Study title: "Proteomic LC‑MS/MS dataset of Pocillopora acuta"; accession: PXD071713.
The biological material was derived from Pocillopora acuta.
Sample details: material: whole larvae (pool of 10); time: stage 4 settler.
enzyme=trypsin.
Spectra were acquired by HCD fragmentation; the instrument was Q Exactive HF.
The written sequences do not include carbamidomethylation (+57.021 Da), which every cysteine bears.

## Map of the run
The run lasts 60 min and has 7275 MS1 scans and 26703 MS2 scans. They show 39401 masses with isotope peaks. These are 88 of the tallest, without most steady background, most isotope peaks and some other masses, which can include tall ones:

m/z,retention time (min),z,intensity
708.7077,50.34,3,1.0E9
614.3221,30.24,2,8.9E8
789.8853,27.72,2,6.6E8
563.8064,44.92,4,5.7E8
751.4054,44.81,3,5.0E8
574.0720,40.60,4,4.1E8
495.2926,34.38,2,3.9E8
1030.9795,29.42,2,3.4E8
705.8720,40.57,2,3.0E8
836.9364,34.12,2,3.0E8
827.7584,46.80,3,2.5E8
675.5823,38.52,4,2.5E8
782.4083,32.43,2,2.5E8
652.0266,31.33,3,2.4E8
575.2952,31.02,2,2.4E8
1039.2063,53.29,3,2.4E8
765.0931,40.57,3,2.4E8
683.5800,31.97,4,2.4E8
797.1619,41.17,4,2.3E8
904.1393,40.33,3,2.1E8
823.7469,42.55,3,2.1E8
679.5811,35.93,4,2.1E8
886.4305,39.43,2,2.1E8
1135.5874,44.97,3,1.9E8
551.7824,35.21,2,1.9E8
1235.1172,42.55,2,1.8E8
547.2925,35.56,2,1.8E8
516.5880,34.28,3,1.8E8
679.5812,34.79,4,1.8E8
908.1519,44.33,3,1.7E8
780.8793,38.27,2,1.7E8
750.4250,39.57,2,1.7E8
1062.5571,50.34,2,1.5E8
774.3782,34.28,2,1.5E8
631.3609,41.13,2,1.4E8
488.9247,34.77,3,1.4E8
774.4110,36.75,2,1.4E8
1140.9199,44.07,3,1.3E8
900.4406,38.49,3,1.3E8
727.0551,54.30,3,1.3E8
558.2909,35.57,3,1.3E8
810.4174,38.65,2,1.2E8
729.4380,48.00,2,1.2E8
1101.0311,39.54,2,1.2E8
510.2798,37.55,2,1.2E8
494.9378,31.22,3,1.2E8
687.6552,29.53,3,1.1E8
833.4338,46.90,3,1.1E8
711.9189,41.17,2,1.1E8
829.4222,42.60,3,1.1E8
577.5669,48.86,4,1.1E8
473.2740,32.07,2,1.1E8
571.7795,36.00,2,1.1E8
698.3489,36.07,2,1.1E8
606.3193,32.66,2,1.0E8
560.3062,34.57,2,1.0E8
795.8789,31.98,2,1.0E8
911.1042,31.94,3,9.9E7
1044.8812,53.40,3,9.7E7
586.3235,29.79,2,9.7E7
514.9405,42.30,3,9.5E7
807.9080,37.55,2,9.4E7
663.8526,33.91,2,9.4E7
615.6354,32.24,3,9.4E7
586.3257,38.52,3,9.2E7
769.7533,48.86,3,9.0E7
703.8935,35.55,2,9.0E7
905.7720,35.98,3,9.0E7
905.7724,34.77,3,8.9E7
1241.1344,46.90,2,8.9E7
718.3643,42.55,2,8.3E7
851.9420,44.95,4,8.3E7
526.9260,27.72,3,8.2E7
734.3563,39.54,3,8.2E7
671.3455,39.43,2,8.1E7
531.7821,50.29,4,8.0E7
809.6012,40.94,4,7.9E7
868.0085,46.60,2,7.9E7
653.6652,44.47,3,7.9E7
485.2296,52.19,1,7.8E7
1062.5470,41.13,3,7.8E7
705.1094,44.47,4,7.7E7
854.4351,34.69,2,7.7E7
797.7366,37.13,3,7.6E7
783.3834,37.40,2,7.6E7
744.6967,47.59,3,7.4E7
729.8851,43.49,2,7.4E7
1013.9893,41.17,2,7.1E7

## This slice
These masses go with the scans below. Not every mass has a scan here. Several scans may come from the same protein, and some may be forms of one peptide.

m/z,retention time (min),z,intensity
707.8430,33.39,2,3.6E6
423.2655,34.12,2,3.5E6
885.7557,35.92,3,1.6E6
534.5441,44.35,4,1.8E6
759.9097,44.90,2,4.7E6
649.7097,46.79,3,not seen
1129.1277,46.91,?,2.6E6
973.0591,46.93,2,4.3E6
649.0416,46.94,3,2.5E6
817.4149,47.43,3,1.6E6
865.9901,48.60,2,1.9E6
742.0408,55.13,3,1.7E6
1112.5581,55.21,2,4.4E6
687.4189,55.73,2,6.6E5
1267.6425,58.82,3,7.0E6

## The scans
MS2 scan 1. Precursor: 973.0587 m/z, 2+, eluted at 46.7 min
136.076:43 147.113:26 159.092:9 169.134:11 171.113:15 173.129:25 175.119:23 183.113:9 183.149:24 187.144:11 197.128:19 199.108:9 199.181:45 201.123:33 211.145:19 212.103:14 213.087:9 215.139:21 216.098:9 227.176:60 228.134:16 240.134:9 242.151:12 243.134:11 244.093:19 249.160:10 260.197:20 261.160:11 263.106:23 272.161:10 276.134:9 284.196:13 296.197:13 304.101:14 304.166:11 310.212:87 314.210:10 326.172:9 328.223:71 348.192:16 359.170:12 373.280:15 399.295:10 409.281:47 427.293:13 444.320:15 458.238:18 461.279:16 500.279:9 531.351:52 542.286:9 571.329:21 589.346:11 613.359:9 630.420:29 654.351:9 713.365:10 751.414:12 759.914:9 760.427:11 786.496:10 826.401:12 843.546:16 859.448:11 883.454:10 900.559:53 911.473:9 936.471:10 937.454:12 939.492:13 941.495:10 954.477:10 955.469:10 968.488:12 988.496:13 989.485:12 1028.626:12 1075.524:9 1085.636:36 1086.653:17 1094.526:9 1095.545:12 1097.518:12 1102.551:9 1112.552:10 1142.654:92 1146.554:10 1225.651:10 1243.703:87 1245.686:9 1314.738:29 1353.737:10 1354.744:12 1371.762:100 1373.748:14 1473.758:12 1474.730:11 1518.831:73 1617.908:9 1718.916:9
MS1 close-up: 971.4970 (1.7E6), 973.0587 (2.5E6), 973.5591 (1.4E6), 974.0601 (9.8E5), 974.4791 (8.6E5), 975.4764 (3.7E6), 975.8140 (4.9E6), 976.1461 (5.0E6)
First choice: IITVFGATGGQGGGVVSALLK
Confidence: 0.99
Fragment matches: 147.113: y1, 173.129: int TV-CO, 183.113: int TV-H2O, 187.144: int IT-CO, 197.128: int IT-H2O, 199.181: a2, 201.123: int TV, 215.139: int IT, 216.098: int TGG, 227.176: b2, 260.197: y2, 272.161: int SAL, 276.134: int FGA, 296.197: int ITV-H2O, 304.166: int VFG, 310.212: b3-H2O, 314.210: int ITV, 328.223: b3, 348.192: int TVF, 373.280: y3, 399.295: a4, 409.281: b4-H2O, 427.293: b4, 444.320: y4, 461.279: int ITVF, 531.351: y5, 630.420: y6, 751.414: y17-NH3²⁺, 759.914: y17²⁺, 900.559: y10, 1085.636: y12, 1142.654: y13, 1243.703: y14, 1314.738: y15, 1353.737: y16-H2O, 1354.744: y16-NH3, 1371.762: y16, 1518.831: y17, 1617.908: y18

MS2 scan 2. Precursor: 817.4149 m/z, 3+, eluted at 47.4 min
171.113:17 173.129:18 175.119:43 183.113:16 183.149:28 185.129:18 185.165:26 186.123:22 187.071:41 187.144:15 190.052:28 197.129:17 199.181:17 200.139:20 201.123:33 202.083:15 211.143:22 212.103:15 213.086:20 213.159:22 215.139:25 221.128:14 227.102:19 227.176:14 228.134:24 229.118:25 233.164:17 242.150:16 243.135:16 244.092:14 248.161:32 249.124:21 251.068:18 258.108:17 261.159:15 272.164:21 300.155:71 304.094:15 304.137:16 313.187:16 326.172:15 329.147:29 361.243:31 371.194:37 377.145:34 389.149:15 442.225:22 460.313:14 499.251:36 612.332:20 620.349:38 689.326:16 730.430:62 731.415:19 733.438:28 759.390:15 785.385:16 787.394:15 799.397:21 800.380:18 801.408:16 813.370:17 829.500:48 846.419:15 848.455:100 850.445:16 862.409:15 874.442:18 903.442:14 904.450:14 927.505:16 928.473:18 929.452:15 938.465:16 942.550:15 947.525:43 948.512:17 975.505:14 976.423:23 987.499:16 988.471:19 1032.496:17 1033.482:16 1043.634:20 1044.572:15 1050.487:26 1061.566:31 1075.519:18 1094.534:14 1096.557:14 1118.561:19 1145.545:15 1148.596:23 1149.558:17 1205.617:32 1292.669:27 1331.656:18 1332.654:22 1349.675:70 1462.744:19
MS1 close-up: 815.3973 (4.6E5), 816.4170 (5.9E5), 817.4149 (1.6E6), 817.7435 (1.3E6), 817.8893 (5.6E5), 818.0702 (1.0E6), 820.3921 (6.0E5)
First choice: DAIAAGIFNDLGSGSNVDLCVITK
Confidence: 0.99
Fragment matches: 187.071: b2, 202.083: int GSG, 242.150: int AGI, 248.161: y2, 272.164: a3, 300.155: b3, 313.187: int IAAG, 329.147: int NVD, 361.243: y3, 371.194: b4, 377.145: int FND, 389.149: int DLC, 442.225: b5, 460.313: y4, 499.251: b6, 612.332: b7, 620.349: y5, 846.419: y16²⁺, 848.455: y7, 947.525: y8, 988.471: b10, 1061.566: y9, 1148.596: y10, 1205.617: y11, 1331.656: y13-H2O, 1332.654: y13-NH3, 1349.675: y13, 1462.744: y14

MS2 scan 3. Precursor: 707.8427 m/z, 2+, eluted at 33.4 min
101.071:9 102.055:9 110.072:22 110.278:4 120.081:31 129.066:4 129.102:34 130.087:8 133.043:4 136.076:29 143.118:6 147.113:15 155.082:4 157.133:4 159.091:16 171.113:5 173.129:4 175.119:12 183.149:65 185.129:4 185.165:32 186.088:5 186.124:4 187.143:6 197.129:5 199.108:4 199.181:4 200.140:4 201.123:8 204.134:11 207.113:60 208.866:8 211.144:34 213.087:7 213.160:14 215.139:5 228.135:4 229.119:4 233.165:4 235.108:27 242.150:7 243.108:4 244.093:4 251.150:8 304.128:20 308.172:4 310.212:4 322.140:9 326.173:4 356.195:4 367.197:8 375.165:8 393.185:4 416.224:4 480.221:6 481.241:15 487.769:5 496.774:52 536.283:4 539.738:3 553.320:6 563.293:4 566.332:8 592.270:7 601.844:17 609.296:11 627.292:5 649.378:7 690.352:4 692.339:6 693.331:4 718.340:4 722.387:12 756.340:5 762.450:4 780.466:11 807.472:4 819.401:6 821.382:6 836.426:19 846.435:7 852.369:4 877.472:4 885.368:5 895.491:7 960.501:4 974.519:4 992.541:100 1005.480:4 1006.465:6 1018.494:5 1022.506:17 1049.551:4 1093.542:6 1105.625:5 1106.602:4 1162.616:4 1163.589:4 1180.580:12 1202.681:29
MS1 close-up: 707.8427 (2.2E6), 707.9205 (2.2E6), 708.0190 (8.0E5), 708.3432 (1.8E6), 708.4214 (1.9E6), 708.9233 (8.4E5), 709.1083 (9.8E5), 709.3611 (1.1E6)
First choice: SFSAWNLQNYGK
Confidence: 0.99
Fragment matches: 101.071: imm Q, 120.081: imm F, 129.102: y1-H2O, 130.087: y1-NH3, 136.076: imm Y, 147.113: y1, 159.091: imm W, 186.124: y2-H2O, 204.134: y2, 207.113: a2, 235.108: b2, 304.128: b3-H2O, 322.140: b3, 356.195: int NLQ, 367.197: y3, 375.165: b4-H2O, 481.241: y4, 592.270: y5-NH3, 609.296: y5, 722.387: y6, 819.401: y7-NH3, 836.426: y7, 1005.480: y8-NH3, 1022.506: y8, 1093.542: y9, 1180.580: y10

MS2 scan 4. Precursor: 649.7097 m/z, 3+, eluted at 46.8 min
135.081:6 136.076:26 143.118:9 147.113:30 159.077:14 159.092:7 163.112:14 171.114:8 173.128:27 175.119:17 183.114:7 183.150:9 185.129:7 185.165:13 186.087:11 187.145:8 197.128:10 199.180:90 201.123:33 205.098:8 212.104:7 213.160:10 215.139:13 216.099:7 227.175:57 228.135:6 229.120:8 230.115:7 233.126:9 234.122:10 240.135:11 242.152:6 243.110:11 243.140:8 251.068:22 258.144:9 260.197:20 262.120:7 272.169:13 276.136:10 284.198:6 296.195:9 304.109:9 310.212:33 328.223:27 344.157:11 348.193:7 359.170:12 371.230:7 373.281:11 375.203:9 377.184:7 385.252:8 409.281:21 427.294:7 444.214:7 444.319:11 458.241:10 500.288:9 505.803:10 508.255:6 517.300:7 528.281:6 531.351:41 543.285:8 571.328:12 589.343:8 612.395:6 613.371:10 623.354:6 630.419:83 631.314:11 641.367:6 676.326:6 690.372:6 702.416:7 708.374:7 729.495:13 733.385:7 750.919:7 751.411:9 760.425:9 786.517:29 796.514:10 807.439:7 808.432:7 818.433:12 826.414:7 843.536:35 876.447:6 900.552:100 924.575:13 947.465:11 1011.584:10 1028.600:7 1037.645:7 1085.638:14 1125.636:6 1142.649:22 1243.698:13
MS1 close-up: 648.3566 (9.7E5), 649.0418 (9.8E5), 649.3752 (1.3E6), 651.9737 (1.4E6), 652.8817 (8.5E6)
First choice: IITVFGATGGQGGGVVSALLK with an M+2 precursor
Confidence: 0.99
Fragment matches: 147.113: y1, 159.077: int TG, 173.128: int TV-CO, 183.114: int TV-H2O, 185.129: int AL, 186.087: int GQ, 187.145: y3²⁺, 197.128: int IT-H2O, 199.180: a2, 201.123: int TV, 205.098: int FG, 212.104: int GAT-H2O, 215.139: int IT, 216.099: int TGG, 227.175: b2, 230.115: int GAT, 240.135: int VSA-H2O, 243.110: int GGQ, 258.144: int VSA, 260.197: y2, 276.136: int FGA, 310.212: b3-H2O, 328.223: b3, 344.157: int TGGQ, 348.193: int TVF, 371.230: int VSAL, 373.281: y3, 375.203: int VFGA, 377.184: int FGAT, 409.281: b4-H2O, 427.294: b4, 444.319: y4, 505.803: y11-H2O²⁺, 531.351: y5, 613.371: b6-H2O, 630.419: y6, 702.416: b7, 729.495: y7, 750.919: y17-H2O²⁺, 751.411: y17-NH3²⁺, 786.517: y8, 843.536: y9, 900.552: y10, 1011.584: y11-NH3, 1028.600: y11, 1085.638: y12, 1125.636: y13-NH3, 1142.649: y13, 1243.698: y14

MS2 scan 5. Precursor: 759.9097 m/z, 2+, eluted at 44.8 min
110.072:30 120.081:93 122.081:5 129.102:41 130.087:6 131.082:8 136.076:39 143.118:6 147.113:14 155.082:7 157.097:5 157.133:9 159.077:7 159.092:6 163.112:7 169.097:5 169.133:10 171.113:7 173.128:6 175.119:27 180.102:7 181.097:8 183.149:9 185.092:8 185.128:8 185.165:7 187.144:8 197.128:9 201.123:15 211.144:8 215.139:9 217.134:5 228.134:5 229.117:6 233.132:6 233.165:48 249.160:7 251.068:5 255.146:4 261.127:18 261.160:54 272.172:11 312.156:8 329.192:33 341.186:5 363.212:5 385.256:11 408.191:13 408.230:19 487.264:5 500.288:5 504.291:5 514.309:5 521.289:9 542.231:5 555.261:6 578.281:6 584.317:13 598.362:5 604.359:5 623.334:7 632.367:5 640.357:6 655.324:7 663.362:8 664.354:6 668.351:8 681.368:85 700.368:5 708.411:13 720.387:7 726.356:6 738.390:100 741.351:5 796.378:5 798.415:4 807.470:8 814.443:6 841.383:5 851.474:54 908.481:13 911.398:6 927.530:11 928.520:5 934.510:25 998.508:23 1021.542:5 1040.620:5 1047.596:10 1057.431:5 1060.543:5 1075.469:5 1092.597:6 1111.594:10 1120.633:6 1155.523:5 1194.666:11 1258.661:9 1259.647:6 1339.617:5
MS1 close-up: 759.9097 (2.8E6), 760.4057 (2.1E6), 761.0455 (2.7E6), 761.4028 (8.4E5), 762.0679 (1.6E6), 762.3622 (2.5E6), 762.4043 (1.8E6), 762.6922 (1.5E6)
First choice: FIFLM(+15.99)LGPPGTPGR
Confidence: 0.98
Fragment matches: 120.081: imm F, 131.082: int GT-CO, 143.118: int LG-CO, 155.082: int GP, 159.077: int GT, 171.113: int LG, 175.119: y1, 233.132: int LM(+15.99)-CO, 233.165: a2, 261.127: int LM(+15.99), 261.160: b2, 329.192: y3, 341.186: y7²⁺, 408.230: b3, 487.264: y5, 584.317: y6, 640.357: a5, 663.362: y7-H2O, 668.351: b5, 681.368: y7, 720.387: y8-H2O, 738.390: y8, 851.474: y9, 934.510: y10-CH4SO, 998.508: y10, 1047.596: y11-CH4SO, 1111.594: y11, 1194.666: y12-CH4SO, 1258.661: y12

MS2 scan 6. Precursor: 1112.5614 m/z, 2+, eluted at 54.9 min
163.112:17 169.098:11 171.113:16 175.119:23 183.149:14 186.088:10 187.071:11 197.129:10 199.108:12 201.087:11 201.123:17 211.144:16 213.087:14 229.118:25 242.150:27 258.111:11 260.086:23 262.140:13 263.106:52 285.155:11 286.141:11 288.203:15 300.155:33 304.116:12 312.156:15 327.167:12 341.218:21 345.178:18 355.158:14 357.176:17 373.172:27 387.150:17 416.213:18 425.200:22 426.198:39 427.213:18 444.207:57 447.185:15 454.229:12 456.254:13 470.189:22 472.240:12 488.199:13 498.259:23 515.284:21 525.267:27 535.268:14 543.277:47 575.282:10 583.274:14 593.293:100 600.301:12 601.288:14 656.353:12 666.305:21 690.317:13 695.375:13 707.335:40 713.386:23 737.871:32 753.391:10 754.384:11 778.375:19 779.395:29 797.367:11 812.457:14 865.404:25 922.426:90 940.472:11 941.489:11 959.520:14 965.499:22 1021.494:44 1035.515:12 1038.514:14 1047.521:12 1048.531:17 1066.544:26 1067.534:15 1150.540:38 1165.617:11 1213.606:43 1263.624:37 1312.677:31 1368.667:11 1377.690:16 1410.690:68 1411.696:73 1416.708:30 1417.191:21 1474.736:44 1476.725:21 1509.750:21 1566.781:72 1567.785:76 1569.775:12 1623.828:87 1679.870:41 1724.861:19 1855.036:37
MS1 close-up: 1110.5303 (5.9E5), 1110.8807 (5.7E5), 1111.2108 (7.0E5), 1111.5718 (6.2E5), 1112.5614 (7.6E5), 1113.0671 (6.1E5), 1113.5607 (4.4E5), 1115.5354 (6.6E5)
First choice: SDGLAVLGVFLEVGSANPAYDK with an M+2 precursor
Confidence: 0.90
Fragment matches: 242.150: int GLA, 260.086: b3, 262.140: y2, 286.141: int DGL, 341.218: int GLAV, 345.178: a4, 355.158: b4-H2O, 357.176: int DGLA, 373.172: b4, 416.213: a5, 425.200: y3, 426.198: b5-H2O, 444.207: b5, 447.185: int PAYD, 515.284: a6, 525.267: b6-H2O, 543.277: b6, 575.282: y5-H2O, 593.293: y5, 656.353: b7, 690.317: y6-NH3, 695.375: b8-H2O, 707.335: y6, 713.386: b8, 778.375: y7, 812.457: b9, 865.404: y8, 922.426: y9, 959.520: b10, 1021.494: y10, 1150.540: y11, 1263.624: y12, 1410.690: y13, 1411.696: y13 iso1, 1509.750: y14, 1566.781: y15, 1567.785: y15 iso1, 1679.870: y16

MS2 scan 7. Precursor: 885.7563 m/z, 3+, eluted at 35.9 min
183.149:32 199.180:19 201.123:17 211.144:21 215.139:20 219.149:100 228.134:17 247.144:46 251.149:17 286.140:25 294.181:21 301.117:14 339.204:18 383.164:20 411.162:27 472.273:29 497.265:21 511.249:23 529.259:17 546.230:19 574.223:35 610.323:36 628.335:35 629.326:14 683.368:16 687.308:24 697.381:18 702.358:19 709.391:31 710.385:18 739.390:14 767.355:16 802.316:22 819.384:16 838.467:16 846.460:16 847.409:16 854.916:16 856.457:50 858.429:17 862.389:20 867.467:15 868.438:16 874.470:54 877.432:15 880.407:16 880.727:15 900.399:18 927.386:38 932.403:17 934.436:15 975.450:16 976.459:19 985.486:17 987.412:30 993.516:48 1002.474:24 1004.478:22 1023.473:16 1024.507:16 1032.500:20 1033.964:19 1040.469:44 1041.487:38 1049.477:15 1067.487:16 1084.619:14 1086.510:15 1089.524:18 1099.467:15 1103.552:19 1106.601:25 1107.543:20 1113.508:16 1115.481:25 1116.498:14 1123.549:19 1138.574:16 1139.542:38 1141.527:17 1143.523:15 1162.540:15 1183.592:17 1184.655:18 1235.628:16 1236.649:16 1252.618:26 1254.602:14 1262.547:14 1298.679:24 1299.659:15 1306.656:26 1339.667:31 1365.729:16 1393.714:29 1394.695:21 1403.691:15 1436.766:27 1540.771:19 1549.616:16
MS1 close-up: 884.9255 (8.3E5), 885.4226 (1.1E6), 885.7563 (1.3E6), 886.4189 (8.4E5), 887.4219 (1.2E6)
First choice: GSEHYLDGQQFSAEIHFVSYNVK
Confidence: 0.99
Fragment matches: 286.140: int LDG, 301.117: int DGQ, 411.162: b4, 497.265: y8²⁺, 546.230: a5, 574.223: b5, 610.323: y5, 687.308: b6, 709.391: y6, 856.457: y7, 900.399: b16²⁺, 976.459: y17-NH3²⁺, 987.412: b9, 993.516: y8, 1023.473: b18²⁺, 1032.500: y18-H2O²⁺, 1106.601: y9, 1115.481: b10, 1235.628: y10, 1262.547: b11, 1306.656: y11, 1393.714: y12, 1540.771: y13

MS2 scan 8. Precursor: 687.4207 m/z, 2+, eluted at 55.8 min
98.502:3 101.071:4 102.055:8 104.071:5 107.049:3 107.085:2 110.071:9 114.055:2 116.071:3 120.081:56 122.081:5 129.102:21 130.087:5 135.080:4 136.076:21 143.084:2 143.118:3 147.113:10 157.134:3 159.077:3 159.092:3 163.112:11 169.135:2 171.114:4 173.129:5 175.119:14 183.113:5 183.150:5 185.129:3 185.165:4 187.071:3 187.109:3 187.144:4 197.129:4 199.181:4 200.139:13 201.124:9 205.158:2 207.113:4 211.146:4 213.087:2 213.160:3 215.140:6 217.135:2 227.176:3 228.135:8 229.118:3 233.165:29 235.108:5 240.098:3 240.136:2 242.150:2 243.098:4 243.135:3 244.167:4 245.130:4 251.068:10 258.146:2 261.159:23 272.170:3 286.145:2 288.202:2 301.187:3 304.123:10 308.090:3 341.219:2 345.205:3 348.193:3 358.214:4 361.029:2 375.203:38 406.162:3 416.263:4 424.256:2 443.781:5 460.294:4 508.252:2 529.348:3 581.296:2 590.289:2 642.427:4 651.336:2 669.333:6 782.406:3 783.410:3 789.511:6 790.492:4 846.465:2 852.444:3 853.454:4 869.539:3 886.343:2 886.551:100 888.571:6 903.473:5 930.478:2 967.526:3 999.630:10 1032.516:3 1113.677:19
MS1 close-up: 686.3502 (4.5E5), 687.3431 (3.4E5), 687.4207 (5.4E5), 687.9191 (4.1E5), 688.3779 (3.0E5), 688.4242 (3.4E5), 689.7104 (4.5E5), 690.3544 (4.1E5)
First choice: FLNLPFLLLQR
Confidence: 0.99
Fragment matches: 101.071: imm Q, 120.081: imm F, 175.119: y1, 183.150: int LP-CO, 199.181: int LL-CO, 200.139: int LN-CO, 211.146: int LP, 217.135: int PF-CO, 227.176: int LL, 228.135: int LN, 233.165: a2, 242.150: int LQ, 245.130: int PF, 261.159: b2, 341.219: int LNL, 358.214: int LPF, 375.203: b3, 416.263: y3, 443.781: y7²⁺, 529.348: y4, 642.427: y5, 789.511: y6, 869.539: y7-NH3, 886.551: y7, 999.630: y8, 1113.677: y9

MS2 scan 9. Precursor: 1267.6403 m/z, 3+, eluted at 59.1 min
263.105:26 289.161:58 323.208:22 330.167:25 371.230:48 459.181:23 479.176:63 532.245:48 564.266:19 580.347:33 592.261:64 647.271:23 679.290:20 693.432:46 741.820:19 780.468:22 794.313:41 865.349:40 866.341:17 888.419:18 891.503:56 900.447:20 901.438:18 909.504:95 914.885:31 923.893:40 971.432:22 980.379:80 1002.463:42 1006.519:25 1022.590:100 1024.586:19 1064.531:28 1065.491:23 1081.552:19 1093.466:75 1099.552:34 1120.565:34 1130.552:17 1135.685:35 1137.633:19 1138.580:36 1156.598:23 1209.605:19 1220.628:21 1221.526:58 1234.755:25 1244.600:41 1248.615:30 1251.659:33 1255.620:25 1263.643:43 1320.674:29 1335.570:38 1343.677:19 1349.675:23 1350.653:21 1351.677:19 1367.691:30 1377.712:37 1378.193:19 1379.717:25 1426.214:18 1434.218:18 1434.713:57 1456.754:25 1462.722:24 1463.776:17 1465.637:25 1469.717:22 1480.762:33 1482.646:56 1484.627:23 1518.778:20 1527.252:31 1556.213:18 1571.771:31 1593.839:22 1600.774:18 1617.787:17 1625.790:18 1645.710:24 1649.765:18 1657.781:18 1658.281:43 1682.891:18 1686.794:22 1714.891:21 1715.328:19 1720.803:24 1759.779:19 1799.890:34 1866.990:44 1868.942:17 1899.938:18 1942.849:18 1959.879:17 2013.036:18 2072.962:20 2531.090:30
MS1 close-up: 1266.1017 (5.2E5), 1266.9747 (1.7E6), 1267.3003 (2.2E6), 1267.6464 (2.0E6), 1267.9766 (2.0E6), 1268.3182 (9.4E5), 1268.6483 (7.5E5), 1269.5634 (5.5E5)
First choice: GTVLLDM(+15.99)NANN(+0.98)LSQIADLVLDDLVNKNQLDQDNR with an M+2 precursor
Confidence: 0.45
Not ruled out: GTVLLDM(+15.99)NAN(+0.98)NLSQIADLVLDDLVNKNQLDQDNR with an M+2 precursor, 0.20; GTVLLDM(+15.99)NANNLSQ(+0.98)IADLVLDDLVNKNQLDQDNR with an M+2 precursor, 0.15; GTVLLDM(+15.99)N(+0.98)ANNLSQIADLVLDDLVNKNQLDQDNR with an M+2 precursor, 0.10; none of these, 0.10
Fragment matches under the best match: 289.161: y2, 371.230: b4, 532.245: y4, 647.271: y5, 888.419: y7, 900.447: y15²⁺, 1002.463: y8, 1006.519: y17²⁺, 1099.552: y19²⁺, 1130.552: y9, 1209.605: b12-CH4SO, 1244.600: y10, 1255.620: b12-H2O, 1263.643: y22²⁺, 1343.677: y11, 1377.712: y24²⁺, 1426.214: y25-NH3²⁺, 1434.713: y25²⁺, 1456.754: y12, 1527.252: y27²⁺, 1571.771: y13, 1600.774: y28²⁺, 1625.790: b30-NH3²⁺, 1649.765: y29-NH3²⁺, 1658.281: y29²⁺, 1686.794: y14, 1799.890: y15, 1899.938: p²⁺

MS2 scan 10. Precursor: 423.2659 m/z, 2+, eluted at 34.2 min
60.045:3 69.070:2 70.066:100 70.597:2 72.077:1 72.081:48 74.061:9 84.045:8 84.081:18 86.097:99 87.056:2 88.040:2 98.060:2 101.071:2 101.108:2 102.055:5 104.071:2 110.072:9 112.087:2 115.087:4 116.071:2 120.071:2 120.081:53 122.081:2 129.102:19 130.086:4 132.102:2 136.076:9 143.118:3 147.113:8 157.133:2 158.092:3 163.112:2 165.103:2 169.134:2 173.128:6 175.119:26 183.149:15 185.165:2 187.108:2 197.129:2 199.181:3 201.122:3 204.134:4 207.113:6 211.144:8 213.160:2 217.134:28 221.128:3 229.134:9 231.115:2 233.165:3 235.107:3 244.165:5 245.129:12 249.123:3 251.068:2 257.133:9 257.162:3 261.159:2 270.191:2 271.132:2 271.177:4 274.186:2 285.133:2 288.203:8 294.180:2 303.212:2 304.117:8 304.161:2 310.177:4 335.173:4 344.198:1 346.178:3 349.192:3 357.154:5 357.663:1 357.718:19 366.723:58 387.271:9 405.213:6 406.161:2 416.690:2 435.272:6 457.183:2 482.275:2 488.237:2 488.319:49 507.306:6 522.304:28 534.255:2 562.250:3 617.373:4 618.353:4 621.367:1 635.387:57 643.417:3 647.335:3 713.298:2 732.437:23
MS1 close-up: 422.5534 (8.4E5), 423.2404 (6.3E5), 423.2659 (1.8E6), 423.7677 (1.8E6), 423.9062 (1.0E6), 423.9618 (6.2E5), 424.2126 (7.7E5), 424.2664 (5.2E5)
First choice: LPFTIVR
Confidence: 0.99
Fragment matches: 70.066: imm P, 72.081: imm V, 74.061: imm T, 86.097: imm L/I, 112.087: imm R-NH3, 120.081: imm F, 158.092: y1-NH3, 175.119: y1, 183.149: a2, 185.165: int IV-CO, 211.144: b2, 213.160: int IV, 217.134: int PF-CO, 221.128: int FT-CO, 231.115: int FT-H2O, 245.129: int PF, 249.123: int FT, 257.162: y2-NH3, 274.186: y2, 346.178: int PFT, 357.718: y6-H2O²⁺, 366.723: y6²⁺, 387.271: y3, 488.319: y4, 617.373: y5-H2O, 635.387: y5, 732.437: y6

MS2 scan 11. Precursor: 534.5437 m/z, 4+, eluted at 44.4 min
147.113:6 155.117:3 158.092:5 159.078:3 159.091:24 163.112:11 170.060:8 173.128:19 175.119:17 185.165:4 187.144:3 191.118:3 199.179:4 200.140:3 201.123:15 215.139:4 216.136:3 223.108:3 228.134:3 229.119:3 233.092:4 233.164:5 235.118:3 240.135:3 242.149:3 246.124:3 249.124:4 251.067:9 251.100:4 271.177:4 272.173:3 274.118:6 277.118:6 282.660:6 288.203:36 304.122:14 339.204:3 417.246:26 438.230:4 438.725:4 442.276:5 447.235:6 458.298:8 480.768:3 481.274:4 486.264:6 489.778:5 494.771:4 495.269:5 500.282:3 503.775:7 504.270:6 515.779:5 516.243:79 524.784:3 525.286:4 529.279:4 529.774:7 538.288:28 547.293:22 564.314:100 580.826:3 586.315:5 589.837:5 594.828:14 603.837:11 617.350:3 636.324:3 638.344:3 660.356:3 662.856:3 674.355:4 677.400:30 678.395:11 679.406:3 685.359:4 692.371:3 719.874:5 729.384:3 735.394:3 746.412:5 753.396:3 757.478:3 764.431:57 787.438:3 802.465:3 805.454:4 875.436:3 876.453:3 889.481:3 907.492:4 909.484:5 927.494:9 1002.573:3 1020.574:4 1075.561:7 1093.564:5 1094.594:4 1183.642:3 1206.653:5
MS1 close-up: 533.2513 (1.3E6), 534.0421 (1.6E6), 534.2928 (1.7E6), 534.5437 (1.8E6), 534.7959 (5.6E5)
First choice: WSKPHVGTLSLYSLFELR with an M+2 precursor
Confidence: 0.99
Fragment matches: 158.092: y1-NH3, 159.078: int GT, 159.091: imm W, 173.128: int LS-CO, 175.119: y1, 187.144: int TL-CO, 201.123: int LS, 215.139: int TL, 216.136: int SK, 223.108: int YS-CO, 233.092: int YS-H2O, 235.118: int PH, 246.124: a2, 249.124: int FE-CO, 251.100: int YS, 271.177: y2-NH3, 274.118: b2, 277.118: int FE, 282.660: y4²⁺, 288.203: y2, 339.204: y5²⁺, 417.246: y3, 438.230: b8-H2O²⁺, 438.725: b8-NH3²⁺, 447.235: b8²⁺, 486.264: b13³⁺, 494.771: b9-H2O²⁺, 495.269: b9-NH3²⁺, 503.775: b9²⁺, 538.288: b10-H2O²⁺, 547.293: b10²⁺, 564.314: y4, 594.828: b11-H2O²⁺, 603.837: b11²⁺, 636.324: b5, 662.856: y11-NH3²⁺, 677.400: y5, 685.359: b12²⁺, 719.874: b13-H2O²⁺, 735.394: b6, 746.412: y6-H2O, 764.431: y6, 909.484: y7-H2O, 927.494: y7, 1075.561: b10-H2O, 1206.653: b11

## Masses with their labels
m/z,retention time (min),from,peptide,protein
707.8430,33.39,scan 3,SFSAWNLQNYGK,Carbonic anhydrase (A0A3M6TK04)
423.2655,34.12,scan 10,LPFTIVR,NmrA-like family domain-containing protein 1 (A0AAU9VQE1)
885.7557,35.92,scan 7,GSEHYLDGQQFSAEIHFVSYNVK,Carbonic anhydrase (A0A3M6TK04)
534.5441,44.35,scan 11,WSKPHVGTLSLYSLFELR with an M+2 precursor,Anion exchange protein (A0A3M6TXN0)
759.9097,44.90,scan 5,FIFLM(+15.99)LGPPGTPGR,Anion exchange protein (A0A3M6TXN0)
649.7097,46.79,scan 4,IITVFGATGGQGGGVVSALLK with an M+2 precursor,NmrA-like family domain-containing protein 1 (A0AAU9VQE1)
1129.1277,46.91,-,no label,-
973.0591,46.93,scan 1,IITVFGATGGQGGGVVSALLK,NmrA-like family domain-containing protein 1 (A0AAU9VQE1)
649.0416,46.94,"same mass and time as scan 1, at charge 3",IITVFGATGGQGGGVVSALLK,NmrA-like family domain-containing protein 1 (A0AAU9VQE1)
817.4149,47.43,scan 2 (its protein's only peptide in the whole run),DAIAAGIFNDLGSGSNVDLCVITK,Proteasome subunit beta (A0A3M6TSD2) (rests on one peptide)
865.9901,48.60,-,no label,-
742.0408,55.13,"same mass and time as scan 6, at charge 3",SDGLAVLGVFLEVGSANPAYDK with an M+2 precursor,Carbonic anhydrase (A0A3M6TK04)
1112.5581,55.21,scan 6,SDGLAVLGVFLEVGSANPAYDK with an M+2 precursor,Carbonic anhydrase (A0A3M6TK04)
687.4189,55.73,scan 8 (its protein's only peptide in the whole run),FLNLPFLLLQR,Rab-like protein 6 (A0A3M6TCY0) (rests on one peptide)
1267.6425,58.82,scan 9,GTVLLDM(+15.99)NANN(+0.98)LSQIADLVLDDLVNKNQLDQDNR with an M+2 precursor (uncertain),Anion exchange protein (A0A3M6TXN0)

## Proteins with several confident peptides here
- Scans 1, 4 and 10: 2 peptides of NmrA-like family domain-containing protein 1 (PMEA_00016858, A0AAU9VQE1, Pocillopora meandrina). These scans cover residues 4-24 and 149-155 of its 312 residues.
- Scans 3, 6 and 7: 3 peptides of Carbonic anhydrase (pdam_00008915, A0A3M6TK04, Pocillopora damicornis). These scans cover residues 61-72, 123-145 and 156-177 of its 314 residues.
- Scans 5, 9 and 11: 3 peptides of Anion exchange protein (pdam_00009357, A0A3M6TXN0, Pocillopora damicornis). These scans cover residues 162-179, 185-218 and 389-402 of its 1237 residues.